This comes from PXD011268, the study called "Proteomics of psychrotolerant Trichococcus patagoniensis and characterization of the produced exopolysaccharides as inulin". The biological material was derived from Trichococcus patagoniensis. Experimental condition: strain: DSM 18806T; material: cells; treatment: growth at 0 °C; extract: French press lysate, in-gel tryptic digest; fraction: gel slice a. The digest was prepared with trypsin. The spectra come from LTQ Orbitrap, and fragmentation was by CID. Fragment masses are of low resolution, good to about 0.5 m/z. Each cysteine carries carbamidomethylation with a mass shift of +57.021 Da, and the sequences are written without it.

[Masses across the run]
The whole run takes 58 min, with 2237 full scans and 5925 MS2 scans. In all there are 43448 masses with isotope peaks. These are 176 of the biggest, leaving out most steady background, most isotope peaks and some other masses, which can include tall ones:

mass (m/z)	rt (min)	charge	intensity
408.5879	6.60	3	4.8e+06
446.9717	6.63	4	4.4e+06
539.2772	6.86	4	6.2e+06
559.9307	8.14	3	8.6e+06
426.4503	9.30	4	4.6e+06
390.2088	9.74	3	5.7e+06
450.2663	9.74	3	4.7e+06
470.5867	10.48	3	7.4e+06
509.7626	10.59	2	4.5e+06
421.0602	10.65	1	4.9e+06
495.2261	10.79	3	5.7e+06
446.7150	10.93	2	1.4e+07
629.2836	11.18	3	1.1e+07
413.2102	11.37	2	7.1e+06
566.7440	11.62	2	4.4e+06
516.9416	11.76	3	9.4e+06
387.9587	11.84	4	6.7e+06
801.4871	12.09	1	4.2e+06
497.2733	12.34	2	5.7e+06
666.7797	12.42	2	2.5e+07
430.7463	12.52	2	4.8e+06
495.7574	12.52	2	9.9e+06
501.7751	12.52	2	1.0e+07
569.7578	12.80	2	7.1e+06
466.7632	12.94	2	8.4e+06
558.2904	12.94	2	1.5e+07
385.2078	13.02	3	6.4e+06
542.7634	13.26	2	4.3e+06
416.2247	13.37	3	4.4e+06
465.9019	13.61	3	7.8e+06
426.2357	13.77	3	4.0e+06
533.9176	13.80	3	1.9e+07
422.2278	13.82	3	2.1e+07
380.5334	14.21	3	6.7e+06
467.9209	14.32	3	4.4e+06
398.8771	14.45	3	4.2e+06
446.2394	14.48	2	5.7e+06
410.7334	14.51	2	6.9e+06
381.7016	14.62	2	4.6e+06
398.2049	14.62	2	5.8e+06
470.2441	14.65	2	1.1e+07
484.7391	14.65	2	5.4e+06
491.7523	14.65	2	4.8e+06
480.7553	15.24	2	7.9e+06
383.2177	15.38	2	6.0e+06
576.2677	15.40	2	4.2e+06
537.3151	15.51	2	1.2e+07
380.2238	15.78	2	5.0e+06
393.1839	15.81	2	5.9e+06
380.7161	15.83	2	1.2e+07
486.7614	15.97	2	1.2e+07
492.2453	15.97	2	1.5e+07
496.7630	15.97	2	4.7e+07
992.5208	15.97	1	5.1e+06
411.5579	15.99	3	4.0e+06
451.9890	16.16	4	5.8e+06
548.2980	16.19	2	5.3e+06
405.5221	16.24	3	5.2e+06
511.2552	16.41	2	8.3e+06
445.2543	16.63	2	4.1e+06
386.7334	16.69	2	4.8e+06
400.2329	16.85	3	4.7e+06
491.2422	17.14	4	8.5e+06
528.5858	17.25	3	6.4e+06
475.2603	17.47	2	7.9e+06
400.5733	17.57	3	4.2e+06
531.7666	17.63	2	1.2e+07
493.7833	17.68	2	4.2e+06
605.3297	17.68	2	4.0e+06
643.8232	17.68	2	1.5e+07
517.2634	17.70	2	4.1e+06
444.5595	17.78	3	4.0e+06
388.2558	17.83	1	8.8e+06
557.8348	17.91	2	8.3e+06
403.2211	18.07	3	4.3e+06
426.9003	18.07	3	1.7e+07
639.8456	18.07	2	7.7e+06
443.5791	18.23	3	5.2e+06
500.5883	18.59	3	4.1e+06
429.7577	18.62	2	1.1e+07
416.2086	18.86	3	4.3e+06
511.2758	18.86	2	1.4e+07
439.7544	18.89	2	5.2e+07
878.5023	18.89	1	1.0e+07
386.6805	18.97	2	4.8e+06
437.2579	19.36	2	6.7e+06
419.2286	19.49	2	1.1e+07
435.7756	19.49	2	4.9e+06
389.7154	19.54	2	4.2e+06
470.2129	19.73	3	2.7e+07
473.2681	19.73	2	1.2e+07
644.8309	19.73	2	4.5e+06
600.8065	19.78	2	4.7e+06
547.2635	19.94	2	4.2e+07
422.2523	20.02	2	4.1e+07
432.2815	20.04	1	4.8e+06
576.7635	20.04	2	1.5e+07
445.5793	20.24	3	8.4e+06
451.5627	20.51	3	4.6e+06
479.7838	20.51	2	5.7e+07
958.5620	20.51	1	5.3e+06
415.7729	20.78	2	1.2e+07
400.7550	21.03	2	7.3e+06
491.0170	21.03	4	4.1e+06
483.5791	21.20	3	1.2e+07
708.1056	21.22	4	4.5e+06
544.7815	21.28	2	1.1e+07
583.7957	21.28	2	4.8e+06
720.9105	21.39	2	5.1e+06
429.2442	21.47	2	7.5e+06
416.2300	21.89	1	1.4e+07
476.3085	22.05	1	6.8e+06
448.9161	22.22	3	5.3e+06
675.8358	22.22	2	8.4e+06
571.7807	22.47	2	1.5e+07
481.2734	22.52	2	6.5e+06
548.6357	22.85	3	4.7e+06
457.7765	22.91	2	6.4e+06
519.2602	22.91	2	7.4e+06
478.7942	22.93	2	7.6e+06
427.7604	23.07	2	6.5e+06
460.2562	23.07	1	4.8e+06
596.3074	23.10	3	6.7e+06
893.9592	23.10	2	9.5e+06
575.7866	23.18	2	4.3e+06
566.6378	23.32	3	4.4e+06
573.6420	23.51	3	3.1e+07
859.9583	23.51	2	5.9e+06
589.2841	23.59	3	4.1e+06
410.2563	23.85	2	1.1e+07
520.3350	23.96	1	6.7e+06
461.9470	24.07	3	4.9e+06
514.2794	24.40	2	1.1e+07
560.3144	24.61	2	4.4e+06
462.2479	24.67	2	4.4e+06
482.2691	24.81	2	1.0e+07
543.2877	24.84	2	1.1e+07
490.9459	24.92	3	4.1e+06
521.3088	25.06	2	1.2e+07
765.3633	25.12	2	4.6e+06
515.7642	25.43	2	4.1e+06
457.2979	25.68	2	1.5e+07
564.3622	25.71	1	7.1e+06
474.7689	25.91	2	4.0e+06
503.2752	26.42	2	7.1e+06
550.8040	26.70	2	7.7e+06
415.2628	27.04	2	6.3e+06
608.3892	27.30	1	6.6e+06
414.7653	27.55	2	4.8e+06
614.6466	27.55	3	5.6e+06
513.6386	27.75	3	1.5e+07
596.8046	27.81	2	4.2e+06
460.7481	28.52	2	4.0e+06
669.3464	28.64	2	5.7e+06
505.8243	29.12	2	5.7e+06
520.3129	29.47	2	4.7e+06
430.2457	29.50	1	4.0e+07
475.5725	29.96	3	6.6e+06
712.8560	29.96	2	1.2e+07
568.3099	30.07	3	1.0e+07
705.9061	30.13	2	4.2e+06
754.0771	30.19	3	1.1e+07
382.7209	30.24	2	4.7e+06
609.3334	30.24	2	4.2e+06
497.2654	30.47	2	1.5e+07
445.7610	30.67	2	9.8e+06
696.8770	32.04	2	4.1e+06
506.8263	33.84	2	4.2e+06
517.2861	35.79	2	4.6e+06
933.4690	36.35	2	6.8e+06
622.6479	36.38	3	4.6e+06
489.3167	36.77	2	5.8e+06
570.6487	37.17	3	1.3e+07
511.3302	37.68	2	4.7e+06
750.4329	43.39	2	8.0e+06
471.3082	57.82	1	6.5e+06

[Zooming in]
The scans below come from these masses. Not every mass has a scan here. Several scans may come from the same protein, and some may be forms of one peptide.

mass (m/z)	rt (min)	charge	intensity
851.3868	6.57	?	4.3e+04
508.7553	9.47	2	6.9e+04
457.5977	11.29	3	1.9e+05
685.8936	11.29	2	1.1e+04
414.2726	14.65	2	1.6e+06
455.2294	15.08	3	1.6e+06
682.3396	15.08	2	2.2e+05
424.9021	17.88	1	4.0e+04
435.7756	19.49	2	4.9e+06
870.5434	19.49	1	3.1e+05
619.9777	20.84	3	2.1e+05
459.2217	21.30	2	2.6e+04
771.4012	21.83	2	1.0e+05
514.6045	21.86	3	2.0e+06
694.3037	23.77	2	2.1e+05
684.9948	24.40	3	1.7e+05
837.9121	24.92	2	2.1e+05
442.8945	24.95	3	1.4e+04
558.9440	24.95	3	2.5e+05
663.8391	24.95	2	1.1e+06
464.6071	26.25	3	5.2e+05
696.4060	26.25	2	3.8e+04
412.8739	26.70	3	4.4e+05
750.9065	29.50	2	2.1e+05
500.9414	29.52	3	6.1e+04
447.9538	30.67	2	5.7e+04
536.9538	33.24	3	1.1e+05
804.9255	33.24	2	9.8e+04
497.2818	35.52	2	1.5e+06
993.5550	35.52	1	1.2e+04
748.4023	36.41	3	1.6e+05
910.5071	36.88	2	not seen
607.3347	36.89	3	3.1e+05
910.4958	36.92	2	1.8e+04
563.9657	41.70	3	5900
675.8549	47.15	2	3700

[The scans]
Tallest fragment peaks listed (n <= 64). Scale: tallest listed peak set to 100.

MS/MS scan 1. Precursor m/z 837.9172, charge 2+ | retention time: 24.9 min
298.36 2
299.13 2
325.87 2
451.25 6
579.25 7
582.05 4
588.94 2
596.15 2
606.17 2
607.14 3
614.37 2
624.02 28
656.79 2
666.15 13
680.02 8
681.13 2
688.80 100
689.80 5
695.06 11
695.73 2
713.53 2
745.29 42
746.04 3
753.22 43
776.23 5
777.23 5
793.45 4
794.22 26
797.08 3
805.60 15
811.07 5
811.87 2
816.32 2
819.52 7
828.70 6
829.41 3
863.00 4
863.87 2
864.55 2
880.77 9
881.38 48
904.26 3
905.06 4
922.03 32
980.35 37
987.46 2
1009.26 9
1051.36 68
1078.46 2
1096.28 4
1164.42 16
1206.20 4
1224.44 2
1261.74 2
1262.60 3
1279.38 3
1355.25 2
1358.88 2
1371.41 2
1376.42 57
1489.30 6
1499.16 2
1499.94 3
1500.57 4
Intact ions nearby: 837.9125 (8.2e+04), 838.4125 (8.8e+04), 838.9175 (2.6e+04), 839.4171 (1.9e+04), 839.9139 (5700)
Proposed peptide: GQLPDIAVQSSQM[Oxidation]ER (very high)
From: Ribonuclease R (rnr, A0A2T5IN73)
Fragment assignments: 451.25: y3; 579.25: y4; 596.15: a6; 606.17: b6-H2O; 607.14: b6-NH3; 624.02: b6; 666.15: y5; 680.02: y12-H2O++; 688.80: y12++; 695.06: b7; 745.29: y13++; 753.22: y6; 776.23: b8-H2O; 777.23: b8-NH3; 794.22: b8; 828.70: parent-H2O++; 881.38: y7; 904.26: b9-H2O; 980.35: y8; 1009.26: b10; 1051.36: y9; 1078.46: b11-H2O; 1096.28: b11; 1164.42: y10; 1224.44: b12; 1279.38: y11; 1371.41: b13; 1376.42: y12; 1500.57: b14

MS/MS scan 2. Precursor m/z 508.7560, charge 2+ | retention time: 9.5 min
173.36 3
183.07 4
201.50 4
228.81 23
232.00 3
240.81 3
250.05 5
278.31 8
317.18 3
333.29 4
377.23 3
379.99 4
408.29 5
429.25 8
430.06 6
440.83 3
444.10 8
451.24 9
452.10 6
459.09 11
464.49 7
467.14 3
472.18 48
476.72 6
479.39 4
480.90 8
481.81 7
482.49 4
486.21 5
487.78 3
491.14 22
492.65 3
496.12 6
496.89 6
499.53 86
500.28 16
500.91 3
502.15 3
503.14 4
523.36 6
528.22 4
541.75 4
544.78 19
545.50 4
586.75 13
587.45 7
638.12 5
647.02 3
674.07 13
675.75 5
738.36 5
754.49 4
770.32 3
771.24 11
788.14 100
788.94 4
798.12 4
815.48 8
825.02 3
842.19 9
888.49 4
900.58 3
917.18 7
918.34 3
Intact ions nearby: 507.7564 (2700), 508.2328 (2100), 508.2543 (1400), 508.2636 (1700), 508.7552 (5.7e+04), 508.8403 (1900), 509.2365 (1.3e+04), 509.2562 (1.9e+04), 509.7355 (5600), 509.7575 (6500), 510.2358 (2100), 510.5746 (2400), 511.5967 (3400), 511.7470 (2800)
Proposed peptide: VENSDPVTR (high)
From: Ribonuclease R (rnr, A0A2T5IN73)
Fragment assignments: 228.81: b2; 459.09: y8++; 472.18: y4; 499.53: parent-H2O++; 544.78: b5; 674.07: y6; 771.24: y7-NH3; 788.14: y7; 842.19: b8; 917.18: y8; 918.34: y8 M+1

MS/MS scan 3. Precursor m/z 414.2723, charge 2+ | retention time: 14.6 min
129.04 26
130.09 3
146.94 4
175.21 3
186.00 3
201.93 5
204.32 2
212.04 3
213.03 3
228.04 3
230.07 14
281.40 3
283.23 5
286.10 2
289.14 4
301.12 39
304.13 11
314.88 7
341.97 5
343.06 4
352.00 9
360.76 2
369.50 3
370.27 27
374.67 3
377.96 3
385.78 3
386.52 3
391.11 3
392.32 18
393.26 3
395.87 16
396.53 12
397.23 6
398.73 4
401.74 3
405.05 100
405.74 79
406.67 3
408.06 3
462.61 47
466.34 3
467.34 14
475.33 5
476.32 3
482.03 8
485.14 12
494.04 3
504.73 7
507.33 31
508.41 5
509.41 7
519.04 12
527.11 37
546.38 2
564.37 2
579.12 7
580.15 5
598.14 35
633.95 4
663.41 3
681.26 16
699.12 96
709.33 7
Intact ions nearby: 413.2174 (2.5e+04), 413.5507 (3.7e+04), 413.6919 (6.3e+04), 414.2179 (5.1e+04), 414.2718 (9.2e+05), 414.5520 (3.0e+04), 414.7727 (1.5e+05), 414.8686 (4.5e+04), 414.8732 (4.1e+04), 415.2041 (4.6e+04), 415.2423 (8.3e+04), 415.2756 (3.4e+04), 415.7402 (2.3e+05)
Proposed peptide: KTIAIPGK (very high)
From: Leucine--tRNA ligase (leuS, A0A2T5IKM5)
Fragment assignments: 129.04: y1-H2O; 146.94: y1; 186.00: y2-H2O; 201.93: a2; 212.04: b2-H2O; 230.07: b2; 301.12: y3; 405.05: parent-H2O++; 485.14: y5; 527.11: b5; 598.14: y6; 681.26: b7; 699.12: y7

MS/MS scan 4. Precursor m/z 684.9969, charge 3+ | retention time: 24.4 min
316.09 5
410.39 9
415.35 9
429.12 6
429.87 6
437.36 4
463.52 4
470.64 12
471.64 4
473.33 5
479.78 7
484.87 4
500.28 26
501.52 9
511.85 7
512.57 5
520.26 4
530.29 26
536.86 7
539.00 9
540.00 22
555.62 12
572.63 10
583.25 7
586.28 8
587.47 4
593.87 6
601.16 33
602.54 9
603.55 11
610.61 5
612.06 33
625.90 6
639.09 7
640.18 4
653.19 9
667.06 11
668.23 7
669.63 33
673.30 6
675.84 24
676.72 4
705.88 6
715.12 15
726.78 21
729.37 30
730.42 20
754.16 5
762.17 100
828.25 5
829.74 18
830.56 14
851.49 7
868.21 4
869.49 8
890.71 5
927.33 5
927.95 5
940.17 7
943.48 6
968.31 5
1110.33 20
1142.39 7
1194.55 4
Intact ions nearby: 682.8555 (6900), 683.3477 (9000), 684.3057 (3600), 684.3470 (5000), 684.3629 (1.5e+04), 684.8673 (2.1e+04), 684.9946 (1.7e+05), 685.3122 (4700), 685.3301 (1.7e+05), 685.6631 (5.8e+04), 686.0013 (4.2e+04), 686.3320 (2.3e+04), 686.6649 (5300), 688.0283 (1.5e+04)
Proposed peptide: KGFAEASNYAAIDNAPEER (high)
From: Elongation factor Tu (tuf, A0A2T5IP87)
Fragment assignments: 316.09: b3-NH3; 520.26: b10++; 530.29: y4; 555.62: b11++; 583.25: y5-H2O; 586.28: b6-H2O; 601.16: y5; 612.06: b12++; 669.63: b13++; 715.12: y6; 726.78: b14++; 762.17: b15++; 943.48: y8; 968.31: b9; 1110.33: b11

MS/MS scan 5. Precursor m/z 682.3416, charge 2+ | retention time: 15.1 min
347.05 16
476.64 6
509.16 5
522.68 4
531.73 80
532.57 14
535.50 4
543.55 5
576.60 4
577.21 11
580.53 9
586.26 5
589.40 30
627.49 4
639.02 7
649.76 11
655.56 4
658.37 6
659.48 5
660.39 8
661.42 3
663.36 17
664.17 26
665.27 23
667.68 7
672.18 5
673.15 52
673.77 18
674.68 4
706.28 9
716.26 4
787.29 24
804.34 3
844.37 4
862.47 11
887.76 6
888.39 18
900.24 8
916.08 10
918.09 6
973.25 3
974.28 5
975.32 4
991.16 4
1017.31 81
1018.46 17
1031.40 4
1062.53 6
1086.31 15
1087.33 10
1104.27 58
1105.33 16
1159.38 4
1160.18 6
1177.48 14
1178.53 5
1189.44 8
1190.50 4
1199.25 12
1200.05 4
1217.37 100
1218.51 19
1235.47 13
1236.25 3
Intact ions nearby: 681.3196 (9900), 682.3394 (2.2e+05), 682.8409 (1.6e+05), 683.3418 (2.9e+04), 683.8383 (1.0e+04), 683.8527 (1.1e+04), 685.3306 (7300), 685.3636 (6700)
Proposed peptide: SVDAERETESLK (very high)
From: Ribonuclease R (rnr, A0A2T5IN73)
Fragment assignments: 347.05: y3; 531.73: y9++; 577.21: y5; 589.40: y10++; 658.37: b6; 673.15: parent-H2O++; 706.28: y6; 787.29: b7; 844.37: y7-H2O; 862.47: y7; 888.39: b8; 973.25: y8-H2O; 1017.31: b9; 1018.46: b9 M+1; 1062.53: y9; 1086.31: b10-H2O; 1104.27: b10; 1105.33: b10 M+1; 1159.38: y10-H2O; 1177.48: y10; 1178.53: y10 M+1; 1189.44: a11; 1217.37: b11; 1218.51: b11 M+1

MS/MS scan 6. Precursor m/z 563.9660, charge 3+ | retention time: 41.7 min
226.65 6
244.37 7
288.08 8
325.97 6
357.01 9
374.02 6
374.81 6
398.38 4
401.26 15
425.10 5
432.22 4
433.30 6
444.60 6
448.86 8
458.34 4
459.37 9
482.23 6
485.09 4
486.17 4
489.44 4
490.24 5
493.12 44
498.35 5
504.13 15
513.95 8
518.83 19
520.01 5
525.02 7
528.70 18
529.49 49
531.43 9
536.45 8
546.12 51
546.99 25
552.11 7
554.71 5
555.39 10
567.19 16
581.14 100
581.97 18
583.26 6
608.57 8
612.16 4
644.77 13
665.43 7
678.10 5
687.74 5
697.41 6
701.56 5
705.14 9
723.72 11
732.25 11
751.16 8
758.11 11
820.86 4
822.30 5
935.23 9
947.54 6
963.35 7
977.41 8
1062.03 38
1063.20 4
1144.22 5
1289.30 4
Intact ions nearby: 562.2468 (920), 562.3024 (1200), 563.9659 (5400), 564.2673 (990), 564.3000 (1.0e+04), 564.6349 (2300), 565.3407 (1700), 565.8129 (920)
Proposed peptide: LLDYAEAGDNVGALLR (high)
From: Elongation factor Tu (tuf, A0A2T5IP87)
Fragment assignments: 288.08: y2; 401.26: y3; 448.86: y9-H2O++; 493.12: y10++; 529.49: y5; 531.43: b10++; 581.14: b11++; 705.14: b6; 723.72: y14-NH3++ or y14-H2O++; 732.25: y14++; 758.11: b15++ or b7-H2O

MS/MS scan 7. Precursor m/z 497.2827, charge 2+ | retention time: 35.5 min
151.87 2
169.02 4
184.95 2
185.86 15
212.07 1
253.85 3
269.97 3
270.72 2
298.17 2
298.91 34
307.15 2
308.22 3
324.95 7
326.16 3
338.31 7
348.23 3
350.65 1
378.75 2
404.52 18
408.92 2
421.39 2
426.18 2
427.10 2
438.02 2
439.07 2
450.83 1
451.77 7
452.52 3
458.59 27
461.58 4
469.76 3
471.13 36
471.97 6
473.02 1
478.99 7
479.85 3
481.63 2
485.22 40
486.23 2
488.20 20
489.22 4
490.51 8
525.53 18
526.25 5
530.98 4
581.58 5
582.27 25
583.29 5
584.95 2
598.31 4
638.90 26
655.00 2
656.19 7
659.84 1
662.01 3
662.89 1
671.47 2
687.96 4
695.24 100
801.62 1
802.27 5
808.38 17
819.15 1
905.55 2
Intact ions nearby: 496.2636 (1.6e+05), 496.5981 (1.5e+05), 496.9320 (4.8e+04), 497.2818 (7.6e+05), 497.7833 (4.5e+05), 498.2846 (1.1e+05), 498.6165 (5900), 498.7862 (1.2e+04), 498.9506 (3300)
Proposed peptide: ANLPFIYR (very high)
From: Ribonuclease R (rnr, A0A2T5IN73)
Fragment assignments: 169.02: b2-NH3; 185.86: b2; 298.91: b3; 348.23: y5++; 404.52: y6++; 488.20: parent-H2O++; 526.25: b5-NH3; 598.31: y4; 656.19: b6; 695.24: y5; 802.27: b7-NH3; 808.38: y6

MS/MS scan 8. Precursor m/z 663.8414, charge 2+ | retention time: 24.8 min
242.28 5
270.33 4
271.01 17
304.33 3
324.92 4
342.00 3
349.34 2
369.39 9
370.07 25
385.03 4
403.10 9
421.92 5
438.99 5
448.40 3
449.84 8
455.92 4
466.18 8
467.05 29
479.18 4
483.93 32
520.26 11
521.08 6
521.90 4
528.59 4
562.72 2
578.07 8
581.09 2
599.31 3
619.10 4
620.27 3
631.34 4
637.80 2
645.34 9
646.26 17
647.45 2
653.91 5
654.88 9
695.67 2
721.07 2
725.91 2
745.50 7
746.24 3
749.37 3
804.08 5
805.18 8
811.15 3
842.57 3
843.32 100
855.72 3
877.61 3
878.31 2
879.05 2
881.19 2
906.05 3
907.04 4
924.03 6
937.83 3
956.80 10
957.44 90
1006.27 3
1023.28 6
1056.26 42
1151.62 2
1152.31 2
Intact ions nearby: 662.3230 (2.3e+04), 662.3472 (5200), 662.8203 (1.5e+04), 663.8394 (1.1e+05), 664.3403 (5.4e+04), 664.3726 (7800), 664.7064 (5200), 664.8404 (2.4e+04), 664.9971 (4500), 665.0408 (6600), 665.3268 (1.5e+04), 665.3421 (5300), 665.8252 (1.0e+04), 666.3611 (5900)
Proposed peptide: GNVVNPDDIVER (very high)
From: Leucine--tRNA ligase (leuS, A0A2T5IKM5)
Fragment assignments: 271.01: b3; 342.00: a4; 370.07: b4; 385.03: y3-H2O; 403.10: y3; 466.18: b5-H2O; 467.05: b5-NH3; 483.93: b5; 581.09: b6; 631.34: y5; 654.88: parent-H2O++; 746.24: y6; 811.15: b8; 843.32: y7; 957.44: y8; 1006.27: b10-NH3; 1023.28: b10; 1056.26: y9; 1152.31: b11

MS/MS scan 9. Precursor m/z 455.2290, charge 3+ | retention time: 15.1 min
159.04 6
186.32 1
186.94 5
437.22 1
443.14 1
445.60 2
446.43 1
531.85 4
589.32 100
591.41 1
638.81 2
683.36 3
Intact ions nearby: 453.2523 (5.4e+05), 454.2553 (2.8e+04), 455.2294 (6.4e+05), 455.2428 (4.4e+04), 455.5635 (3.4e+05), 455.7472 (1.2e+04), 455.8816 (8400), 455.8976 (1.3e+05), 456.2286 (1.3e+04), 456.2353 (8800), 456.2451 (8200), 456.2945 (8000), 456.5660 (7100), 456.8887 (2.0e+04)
Proposed peptide: SVDAERETESLK (high)
From: Ribonuclease R (rnr, A0A2T5IN73)
Fragment assignments: 159.04: a2; 186.94: b2; 531.85: y9++; 589.32: y10++

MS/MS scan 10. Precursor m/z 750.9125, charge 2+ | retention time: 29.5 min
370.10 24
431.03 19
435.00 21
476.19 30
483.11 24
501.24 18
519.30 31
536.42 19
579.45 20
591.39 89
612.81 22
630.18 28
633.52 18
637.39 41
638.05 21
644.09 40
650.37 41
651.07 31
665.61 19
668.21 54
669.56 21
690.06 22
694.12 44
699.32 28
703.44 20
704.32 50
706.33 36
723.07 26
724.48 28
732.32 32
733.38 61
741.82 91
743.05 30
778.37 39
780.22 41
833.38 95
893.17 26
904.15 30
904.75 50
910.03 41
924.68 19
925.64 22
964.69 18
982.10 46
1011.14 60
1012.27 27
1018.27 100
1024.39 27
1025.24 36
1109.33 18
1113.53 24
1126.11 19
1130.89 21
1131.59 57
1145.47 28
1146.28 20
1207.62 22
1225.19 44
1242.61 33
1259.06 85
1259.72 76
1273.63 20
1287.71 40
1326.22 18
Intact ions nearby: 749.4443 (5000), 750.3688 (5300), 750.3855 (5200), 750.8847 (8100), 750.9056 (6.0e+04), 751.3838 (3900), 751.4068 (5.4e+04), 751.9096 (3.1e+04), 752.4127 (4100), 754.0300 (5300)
Proposed peptide: LQQLNAELDTVTR (very high)
From: Chromosome partition protein Smc (smc, A0A2T5IAD7)
Fragment assignments: 370.10: b3; 476.19: y4; 483.11: b4; 579.45: b5-H2O; 591.39: y5; 630.18: y11++; 668.21: b6; 704.32: y6; 741.82: parent-H2O++; 833.38: y7; 1018.27: y9; 1113.53: y10-H2O; 1131.59: y10; 1207.62: b11-H2O; 1259.72: y11

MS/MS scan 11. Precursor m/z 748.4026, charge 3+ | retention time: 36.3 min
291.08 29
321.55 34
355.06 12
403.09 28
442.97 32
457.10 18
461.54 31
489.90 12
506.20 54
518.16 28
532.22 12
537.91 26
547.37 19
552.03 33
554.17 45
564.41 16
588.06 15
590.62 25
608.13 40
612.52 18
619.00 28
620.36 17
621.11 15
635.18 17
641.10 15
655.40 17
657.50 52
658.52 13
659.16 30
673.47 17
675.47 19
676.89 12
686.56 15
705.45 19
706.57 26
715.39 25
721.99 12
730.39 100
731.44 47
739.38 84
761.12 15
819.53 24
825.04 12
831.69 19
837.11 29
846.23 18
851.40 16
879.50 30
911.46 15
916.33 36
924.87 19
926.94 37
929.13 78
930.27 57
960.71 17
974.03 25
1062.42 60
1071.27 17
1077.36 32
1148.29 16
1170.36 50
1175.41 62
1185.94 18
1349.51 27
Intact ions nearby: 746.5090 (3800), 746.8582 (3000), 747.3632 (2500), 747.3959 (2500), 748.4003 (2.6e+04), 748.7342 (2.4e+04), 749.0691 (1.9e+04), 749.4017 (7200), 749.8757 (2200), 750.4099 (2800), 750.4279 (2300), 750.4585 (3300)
Proposed peptide: unknown

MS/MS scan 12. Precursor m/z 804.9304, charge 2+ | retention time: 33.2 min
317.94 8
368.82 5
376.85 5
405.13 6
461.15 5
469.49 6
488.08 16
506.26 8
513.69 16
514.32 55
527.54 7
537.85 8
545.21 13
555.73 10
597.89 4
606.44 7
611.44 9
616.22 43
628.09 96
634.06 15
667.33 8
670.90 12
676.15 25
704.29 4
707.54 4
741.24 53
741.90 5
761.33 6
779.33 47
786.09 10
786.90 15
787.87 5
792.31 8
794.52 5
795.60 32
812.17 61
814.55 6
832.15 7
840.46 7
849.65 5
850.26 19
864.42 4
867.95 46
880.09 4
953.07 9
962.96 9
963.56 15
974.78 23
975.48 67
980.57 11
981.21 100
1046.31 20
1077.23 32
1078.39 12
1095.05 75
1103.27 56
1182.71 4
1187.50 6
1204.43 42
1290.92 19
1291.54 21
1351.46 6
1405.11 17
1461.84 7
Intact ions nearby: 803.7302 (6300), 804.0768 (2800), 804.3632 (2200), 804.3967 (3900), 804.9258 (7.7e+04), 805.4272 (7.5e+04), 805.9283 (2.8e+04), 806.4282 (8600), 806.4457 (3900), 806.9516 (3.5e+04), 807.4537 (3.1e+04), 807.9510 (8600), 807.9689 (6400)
Proposed peptide: TGVFTGAYAINPVNGK (very high)
From: Leucine--tRNA ligase (leuS, A0A2T5IKM5)
Fragment assignments: 317.94: y3; 376.85: a4; 405.13: b4; 488.08: b5-H2O or y9++; 506.26: b5; 514.32: y5; 545.21: b6-H2O; 616.22: b7-H2O; 628.09: y6; 634.06: b7; 676.15: y13++; 741.24: y7; 795.60: parent-H2O++; 812.17: y8; 850.26: b9-H2O; 867.95: b9; 975.48: y9; 981.21: b10; 1046.31: y10; 1077.23: b11-H2O; 1078.39: b11-H2O M+1; 1103.27: y11; 1187.50: y12-NH3; 1204.43: y12; 1291.54: b13; 1351.46: y13

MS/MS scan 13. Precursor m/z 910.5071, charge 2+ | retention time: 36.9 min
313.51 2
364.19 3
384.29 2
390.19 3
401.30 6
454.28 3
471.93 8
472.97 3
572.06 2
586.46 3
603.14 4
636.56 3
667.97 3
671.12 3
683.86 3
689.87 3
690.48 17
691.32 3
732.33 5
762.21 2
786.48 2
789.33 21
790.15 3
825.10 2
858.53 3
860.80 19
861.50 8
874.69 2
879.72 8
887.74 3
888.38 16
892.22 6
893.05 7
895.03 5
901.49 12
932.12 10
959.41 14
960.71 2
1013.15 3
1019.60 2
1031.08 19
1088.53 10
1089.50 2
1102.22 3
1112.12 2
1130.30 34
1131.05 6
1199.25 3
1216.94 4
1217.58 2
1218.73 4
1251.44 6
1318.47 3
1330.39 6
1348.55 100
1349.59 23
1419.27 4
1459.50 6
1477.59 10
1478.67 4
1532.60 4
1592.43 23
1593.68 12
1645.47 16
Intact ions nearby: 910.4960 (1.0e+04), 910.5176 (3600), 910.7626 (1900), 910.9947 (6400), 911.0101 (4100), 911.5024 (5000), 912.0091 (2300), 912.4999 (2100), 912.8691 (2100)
Proposed peptide: VKDEPYEAVVSTTLLR (high)
From: Ribonuclease R (rnr, A0A2T5IN73)
Fragment assignments: 401.30: y3; 471.93: b4; 472.97: b4 M+1; 603.14: y5; 690.48: y6; 691.32: y6 M+1; 732.33: b6; 789.33: y7; 790.15: y7 M+1; 860.80: y15++; 888.38: y8; 901.49: parent-H2O++; 932.12: b8; 959.41: y9; 1031.08: b9; 1088.53: y10; 1089.50: y10 M+1; 1130.30: b10; 1217.58: b11; 1251.44: y11; 1318.47: b12; 1348.55: y12; 1349.59: y12 M+1; 1459.50: y13-H2O; 1477.59: y13; 1478.67: y13 M+1; 1532.60: b14; 1592.43: y14; 1645.47: b15

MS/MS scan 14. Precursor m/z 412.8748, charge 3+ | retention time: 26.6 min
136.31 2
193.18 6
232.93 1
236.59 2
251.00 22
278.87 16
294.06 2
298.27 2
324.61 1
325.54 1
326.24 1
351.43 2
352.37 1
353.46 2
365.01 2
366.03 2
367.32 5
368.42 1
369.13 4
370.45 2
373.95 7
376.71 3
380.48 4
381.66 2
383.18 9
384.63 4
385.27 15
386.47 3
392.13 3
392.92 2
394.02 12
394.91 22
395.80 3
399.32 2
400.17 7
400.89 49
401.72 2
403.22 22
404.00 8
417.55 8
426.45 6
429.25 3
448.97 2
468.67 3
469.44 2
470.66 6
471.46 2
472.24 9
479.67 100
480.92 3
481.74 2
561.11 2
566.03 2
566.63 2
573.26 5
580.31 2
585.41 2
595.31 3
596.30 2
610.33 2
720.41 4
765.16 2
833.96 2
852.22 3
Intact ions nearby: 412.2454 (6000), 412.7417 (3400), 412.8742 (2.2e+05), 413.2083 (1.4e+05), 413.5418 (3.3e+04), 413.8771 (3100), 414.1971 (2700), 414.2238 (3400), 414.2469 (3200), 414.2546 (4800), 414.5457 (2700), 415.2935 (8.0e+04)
Proposed peptide: DYTHFTSPIR (very high)
From: Ribonuclease R (rnr, A0A2T5IN73)
Fragment assignments: 193.18: y3++; 236.59: y4++; 251.00: a2; 367.32: y3-H2O; 368.42: y3-H2O M+1; 383.18: b6++; 385.27: y3; 386.47: y3 M+1; 429.25: y7++; 472.24: y4; 479.67: y8++; 573.26: y5; 720.41: y6; 852.22: b7

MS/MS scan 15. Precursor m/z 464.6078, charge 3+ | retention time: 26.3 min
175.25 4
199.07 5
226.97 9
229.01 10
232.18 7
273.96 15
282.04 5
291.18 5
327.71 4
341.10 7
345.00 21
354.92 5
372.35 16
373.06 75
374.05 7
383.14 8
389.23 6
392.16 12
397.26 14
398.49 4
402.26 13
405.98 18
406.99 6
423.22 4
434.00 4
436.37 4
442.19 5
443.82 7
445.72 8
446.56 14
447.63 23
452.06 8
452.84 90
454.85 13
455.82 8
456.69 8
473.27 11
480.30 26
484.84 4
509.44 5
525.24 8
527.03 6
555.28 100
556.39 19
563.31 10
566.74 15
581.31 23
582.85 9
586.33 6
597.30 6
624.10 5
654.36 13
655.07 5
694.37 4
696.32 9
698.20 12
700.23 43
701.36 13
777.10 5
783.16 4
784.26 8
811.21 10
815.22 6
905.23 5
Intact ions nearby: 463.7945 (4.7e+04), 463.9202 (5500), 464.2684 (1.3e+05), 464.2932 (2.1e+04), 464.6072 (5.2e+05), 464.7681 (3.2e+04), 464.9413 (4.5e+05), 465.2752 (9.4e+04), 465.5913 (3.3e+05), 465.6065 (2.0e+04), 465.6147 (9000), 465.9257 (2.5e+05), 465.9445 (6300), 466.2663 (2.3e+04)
Proposed peptide: LKVQGATLTGTFR (very high)
From: Ribonuclease R (rnr, A0A2T5IN73)
Fragment assignments: 397.26: b8-H2O++; 405.98: b8++ or y3-NH3; 423.22: y3; 456.69: b9++; 480.30: y4; 566.74: y11-H2O++; 581.31: y5; 597.30: b6; 694.37: y6; 698.20: b7

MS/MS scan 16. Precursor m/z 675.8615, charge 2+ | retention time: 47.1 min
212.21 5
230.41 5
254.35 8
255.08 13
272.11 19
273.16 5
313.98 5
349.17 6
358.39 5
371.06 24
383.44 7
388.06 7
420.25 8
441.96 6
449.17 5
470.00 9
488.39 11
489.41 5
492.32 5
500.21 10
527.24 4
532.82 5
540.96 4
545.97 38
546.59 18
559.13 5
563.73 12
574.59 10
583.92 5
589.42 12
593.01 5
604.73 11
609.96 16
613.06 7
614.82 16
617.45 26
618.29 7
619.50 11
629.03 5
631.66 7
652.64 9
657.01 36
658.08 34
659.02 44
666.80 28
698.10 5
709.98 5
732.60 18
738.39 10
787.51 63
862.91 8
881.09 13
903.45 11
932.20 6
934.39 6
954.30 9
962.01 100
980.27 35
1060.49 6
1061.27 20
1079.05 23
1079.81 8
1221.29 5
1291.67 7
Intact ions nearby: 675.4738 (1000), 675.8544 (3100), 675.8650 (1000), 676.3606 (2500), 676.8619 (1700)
Proposed peptide: EETGFLGFVVPR (very high)
From: Ribonuclease R (rnr, A0A2T5IN73)
Fragment assignments: 255.08: y2-NH3; 272.11: y2; 371.06: y3; 470.00: y4; 545.97: b5-H2O; 546.59: y10++; 617.45: y5; 618.29: y5 M+1; 659.02: b6-H2O; 666.80: parent-H2O++; 787.51: y7; 881.09: b8; 934.39: y8; 980.27: b9; 1061.27: b10-H2O

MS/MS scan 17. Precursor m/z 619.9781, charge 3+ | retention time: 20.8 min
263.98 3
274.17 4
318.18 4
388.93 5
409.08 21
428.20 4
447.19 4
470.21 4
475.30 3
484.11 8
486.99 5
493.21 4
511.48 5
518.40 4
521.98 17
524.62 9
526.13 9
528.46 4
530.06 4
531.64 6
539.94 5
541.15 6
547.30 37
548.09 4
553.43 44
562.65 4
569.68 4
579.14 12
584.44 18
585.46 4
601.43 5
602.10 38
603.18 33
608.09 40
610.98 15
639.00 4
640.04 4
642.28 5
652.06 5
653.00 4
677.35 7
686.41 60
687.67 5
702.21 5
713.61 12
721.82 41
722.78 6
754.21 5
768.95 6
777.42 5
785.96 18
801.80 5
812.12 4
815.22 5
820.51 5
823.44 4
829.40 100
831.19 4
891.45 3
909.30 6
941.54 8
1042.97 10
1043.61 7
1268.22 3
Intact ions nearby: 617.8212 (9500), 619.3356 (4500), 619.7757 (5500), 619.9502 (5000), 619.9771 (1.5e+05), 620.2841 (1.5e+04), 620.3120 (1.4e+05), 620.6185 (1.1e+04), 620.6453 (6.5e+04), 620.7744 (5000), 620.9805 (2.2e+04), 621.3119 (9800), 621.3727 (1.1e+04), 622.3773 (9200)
Proposed peptide: SLSQATNIPTTAM[Oxidation]HDVR (very high)
From: DNA polymerase III subunit alpha (C8U37_10751, A0A2T5ILI2)
Fragment assignments: 274.17: y2; 470.21: b5-NH3; 521.98: y9++; 524.62: y14+++; 526.13: y4; 553.43: y15+++; 579.14: y10++; 584.44: b12-H2O++; 686.41: y12++; 702.21: b7; 721.82: y13++; 785.96: y14++; 829.40: y15++; 1043.61: y9

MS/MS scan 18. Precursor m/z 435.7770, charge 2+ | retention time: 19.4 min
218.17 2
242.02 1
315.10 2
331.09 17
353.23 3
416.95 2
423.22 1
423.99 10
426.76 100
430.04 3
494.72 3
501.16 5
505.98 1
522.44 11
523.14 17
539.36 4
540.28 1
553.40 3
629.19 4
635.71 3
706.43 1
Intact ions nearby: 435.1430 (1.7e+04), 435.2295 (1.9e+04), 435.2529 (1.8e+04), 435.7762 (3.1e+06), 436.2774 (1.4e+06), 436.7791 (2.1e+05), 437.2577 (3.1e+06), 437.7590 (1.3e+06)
Proposed peptide: QLQAVLAK (very high)
From: Ribonuclease R (rnr, A0A2T5IN73)
Fragment assignments: 242.02: b2; 315.10: y6++; 331.09: y3; 353.23: b3-NH3; 423.99: b4-NH3; 426.76: parent-H2O++; 430.04: y4; 501.16: y5; 523.14: b5-NH3; 629.19: y6

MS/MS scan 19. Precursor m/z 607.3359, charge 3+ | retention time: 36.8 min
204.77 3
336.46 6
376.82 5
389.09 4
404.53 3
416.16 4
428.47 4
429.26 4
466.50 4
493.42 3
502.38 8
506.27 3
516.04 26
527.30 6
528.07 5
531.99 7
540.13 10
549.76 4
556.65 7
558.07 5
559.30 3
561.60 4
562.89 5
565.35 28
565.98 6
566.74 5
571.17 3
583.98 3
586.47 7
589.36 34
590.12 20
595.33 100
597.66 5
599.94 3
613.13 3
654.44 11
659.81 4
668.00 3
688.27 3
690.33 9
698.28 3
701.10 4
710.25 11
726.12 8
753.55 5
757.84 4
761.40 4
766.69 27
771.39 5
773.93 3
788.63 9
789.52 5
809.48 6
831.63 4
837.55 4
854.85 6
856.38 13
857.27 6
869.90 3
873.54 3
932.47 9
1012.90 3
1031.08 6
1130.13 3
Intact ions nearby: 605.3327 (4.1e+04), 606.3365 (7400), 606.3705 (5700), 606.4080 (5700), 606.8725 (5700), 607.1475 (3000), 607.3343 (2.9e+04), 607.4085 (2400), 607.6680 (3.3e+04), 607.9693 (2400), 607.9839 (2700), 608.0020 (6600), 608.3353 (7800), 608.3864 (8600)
Proposed peptide: VKDEPYEAVVSTTLLR (high)
From: Ribonuclease R (rnr, A0A2T5IN73)
Fragment assignments: 502.38: y4; 516.04: b9++; 565.98: b10++; 659.81: b12++; 690.33: y6; 710.25: b13++; 766.69: b14++; 932.47: b8

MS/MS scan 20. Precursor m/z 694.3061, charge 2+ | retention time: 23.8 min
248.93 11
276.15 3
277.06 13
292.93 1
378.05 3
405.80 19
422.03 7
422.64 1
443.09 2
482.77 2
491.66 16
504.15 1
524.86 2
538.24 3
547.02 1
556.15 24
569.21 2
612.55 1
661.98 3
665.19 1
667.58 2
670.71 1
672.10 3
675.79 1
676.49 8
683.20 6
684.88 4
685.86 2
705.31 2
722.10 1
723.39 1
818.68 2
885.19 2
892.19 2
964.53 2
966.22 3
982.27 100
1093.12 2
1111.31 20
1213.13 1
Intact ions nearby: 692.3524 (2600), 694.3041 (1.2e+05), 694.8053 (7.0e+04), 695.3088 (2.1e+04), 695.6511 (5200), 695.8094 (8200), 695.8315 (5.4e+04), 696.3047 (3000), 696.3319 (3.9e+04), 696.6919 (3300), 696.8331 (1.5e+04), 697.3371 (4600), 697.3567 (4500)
Proposed peptide: YLEPSDNFSCR (very high)
From: DNA polymerase III subunit alpha (C8U37_10751, A0A2T5ILI2)
Fragment assignments: 248.93: a2; 277.06: b2; 378.05: a3; 422.03: y3; 443.09: y7++; 491.66: y8++; 556.15: y9++; 569.21: y4; 665.19: y5-H2O; 683.20: y5; 705.31: b6; 885.19: y7; 966.22: b8; 982.27: y8; 1111.31: y9

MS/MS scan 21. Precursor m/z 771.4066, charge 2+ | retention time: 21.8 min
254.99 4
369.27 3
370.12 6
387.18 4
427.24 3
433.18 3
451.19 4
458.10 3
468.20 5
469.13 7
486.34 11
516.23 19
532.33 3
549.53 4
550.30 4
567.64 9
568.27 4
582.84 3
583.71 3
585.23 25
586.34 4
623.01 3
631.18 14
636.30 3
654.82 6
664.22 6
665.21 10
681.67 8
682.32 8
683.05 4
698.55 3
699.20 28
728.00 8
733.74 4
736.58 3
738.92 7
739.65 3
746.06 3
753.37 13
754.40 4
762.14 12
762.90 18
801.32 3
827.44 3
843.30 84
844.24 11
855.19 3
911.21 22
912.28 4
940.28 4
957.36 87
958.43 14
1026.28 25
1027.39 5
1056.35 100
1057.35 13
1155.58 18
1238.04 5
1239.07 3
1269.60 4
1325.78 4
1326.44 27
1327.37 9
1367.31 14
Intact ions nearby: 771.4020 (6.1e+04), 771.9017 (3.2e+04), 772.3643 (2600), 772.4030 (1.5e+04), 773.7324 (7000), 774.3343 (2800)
Compared with scan 8, this peptide measures about 215.13 Da heavier. Recurring here: scan 8's y5, y6, y7, y8 and y9. Moved by the same mass: that scan's b3 to 486.34 (b5 here), b4 to 585.23 (b6 here), b5 to 699.20 (b7 here), b8 to 1026.28 (b10 here), b11 to 1367.31 (b13 here).
Proposed peptide: SKGNVVNPDDIVER (very high)
From: Leucine--tRNA ligase (leuS, A0A2T5IKM5)
Fragment assignments: 254.99: b3-H2O; 370.12: b4-NH3; 387.18: b4; 458.10: a5; 468.20: b5-H2O; 469.13: b5-NH3; 486.34: b5; 516.23: y4; 568.27: b6-NH3; 585.23: b6; 586.34: b6 M+1; 631.18: y5; 682.32: b7-NH3; 699.20: b7; 746.06: y6; 762.14: parent-H2O++; 843.30: y7; 844.24: y7 M+1; 911.21: b9; 912.28: b9 M+1; 940.28: y8-NH3; 957.36: y8; 958.43: y8 M+1; 1026.28: b10; 1027.39: b10 M+1; 1056.35: y9; 1057.35: y9 M+1; 1155.58: y10; 1269.60: y11; 1326.44: y12; 1327.37: y12 M+1; 1367.31: b13

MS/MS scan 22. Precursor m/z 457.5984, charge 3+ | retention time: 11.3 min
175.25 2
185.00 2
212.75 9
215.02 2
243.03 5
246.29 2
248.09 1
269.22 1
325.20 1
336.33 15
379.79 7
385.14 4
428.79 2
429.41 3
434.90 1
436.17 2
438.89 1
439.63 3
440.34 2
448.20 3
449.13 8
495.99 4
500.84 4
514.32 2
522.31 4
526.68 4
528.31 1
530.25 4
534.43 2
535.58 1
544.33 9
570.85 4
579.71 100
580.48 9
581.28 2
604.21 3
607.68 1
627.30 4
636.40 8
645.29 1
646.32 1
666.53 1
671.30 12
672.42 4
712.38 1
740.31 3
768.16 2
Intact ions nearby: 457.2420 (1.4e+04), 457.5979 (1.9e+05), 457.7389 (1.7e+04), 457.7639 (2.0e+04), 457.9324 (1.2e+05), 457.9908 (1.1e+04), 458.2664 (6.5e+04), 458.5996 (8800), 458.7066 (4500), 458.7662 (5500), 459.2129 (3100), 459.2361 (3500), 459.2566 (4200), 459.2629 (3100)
Proposed peptide: VLASGSSRVPAAQK (very high)
From: Transcriptional regulatory protein LevR (C8U37_10880, A0A2T5IL34)
Fragment assignments: 379.79: b8++; 385.14: y7++; 500.84: y10++; 514.32: y5; 544.33: y11++; 579.71: y12++; 636.40: y13++

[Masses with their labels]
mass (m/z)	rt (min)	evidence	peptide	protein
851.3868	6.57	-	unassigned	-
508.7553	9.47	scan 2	VENSDPVTR	rnr
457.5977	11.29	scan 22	VLASGSSRVPAAQK	Transcriptional regulatory protein LevR (A0A2T5IL34)
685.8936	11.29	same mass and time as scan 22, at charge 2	VLASGSSRVPAAQK	Transcriptional regulatory protein LevR (A0A2T5IL34)
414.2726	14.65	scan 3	KTIAIPGK	leuS
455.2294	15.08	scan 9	SVDAERETESLK	rnr
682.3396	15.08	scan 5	SVDAERETESLK	rnr
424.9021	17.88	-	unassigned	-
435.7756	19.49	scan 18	QLQAVLAK	rnr
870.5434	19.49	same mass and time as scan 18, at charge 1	QLQAVLAK	rnr
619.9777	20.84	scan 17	SLSQATNIPTTAM[Oxidation]HDVR	DNA polymerase III subunit alpha (A0A2T5ILI2)
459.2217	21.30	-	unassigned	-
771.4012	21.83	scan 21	SKGNVVNPDDIVER	leuS
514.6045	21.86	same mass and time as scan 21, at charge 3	SKGNVVNPDDIVER	leuS
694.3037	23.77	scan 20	YLEPSDNFSCR	DNA polymerase III subunit alpha (A0A2T5ILI2)
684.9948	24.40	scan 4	KGFAEASNYAAIDNAPEER	tuf
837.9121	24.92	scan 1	GQLPDIAVQSSQM[Oxidation]ER	rnr
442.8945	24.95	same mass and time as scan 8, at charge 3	GNVVNPDDIVER	leuS
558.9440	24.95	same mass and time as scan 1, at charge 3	GQLPDIAVQSSQM[Oxidation]ER	rnr
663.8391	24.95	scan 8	GNVVNPDDIVER	leuS
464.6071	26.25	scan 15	LKVQGATLTGTFR	rnr
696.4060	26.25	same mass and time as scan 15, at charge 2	LKVQGATLTGTFR	rnr
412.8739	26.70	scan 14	DYTHFTSPIR	rnr
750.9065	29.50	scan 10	LQQLNAELDTVTR	smc
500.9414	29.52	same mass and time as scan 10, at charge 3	LQQLNAELDTVTR	smc
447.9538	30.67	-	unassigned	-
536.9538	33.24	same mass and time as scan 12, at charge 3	TGVFTGAYAINPVNGK	leuS
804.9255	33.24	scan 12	TGVFTGAYAINPVNGK	leuS
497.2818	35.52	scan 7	ANLPFIYR	rnr
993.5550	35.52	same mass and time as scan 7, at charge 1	ANLPFIYR	rnr
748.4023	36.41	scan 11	unassigned	-
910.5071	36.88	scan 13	VKDEPYEAVVSTTLLR	rnr
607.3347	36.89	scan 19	VKDEPYEAVVSTTLLR	rnr
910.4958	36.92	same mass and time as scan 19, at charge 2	VKDEPYEAVVSTTLLR	rnr
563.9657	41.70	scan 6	LLDYAEAGDNVGALLR	tuf
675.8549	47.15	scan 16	EETGFLGFVVPR	rnr

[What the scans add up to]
- Scans 1, 2, 5, 7, 9, 13, 14, 15, 16, 18 and 19: 9 peptides of Ribonuclease R (rnr, A0A2T5IN73). These scans cover residues 66-78, 156-167, 479-486, 521-544, 565-574, 603-617, 619-630 and 705-713 of its 788 residues.
- Scans 3, 8, 12 and 21: 4 peptides of Leucine--tRNA ligase (leuS, A0A2T5IKM5). These scans cover residues 301-316, 580-593 and 790-797 of its 804 residues.
- Scans 4 and 6: 2 peptides of Elongation factor Tu (tuf, A0A2T5IP87). These scans cover residues 39-57 and 266-281 of its 395 residues.
- Scans 17 and 20: 2 peptides of DNA polymerase III subunit alpha (C8U37_10751, A0A2T5ILI2). These scans cover residues 179-206 of its 1112 residues.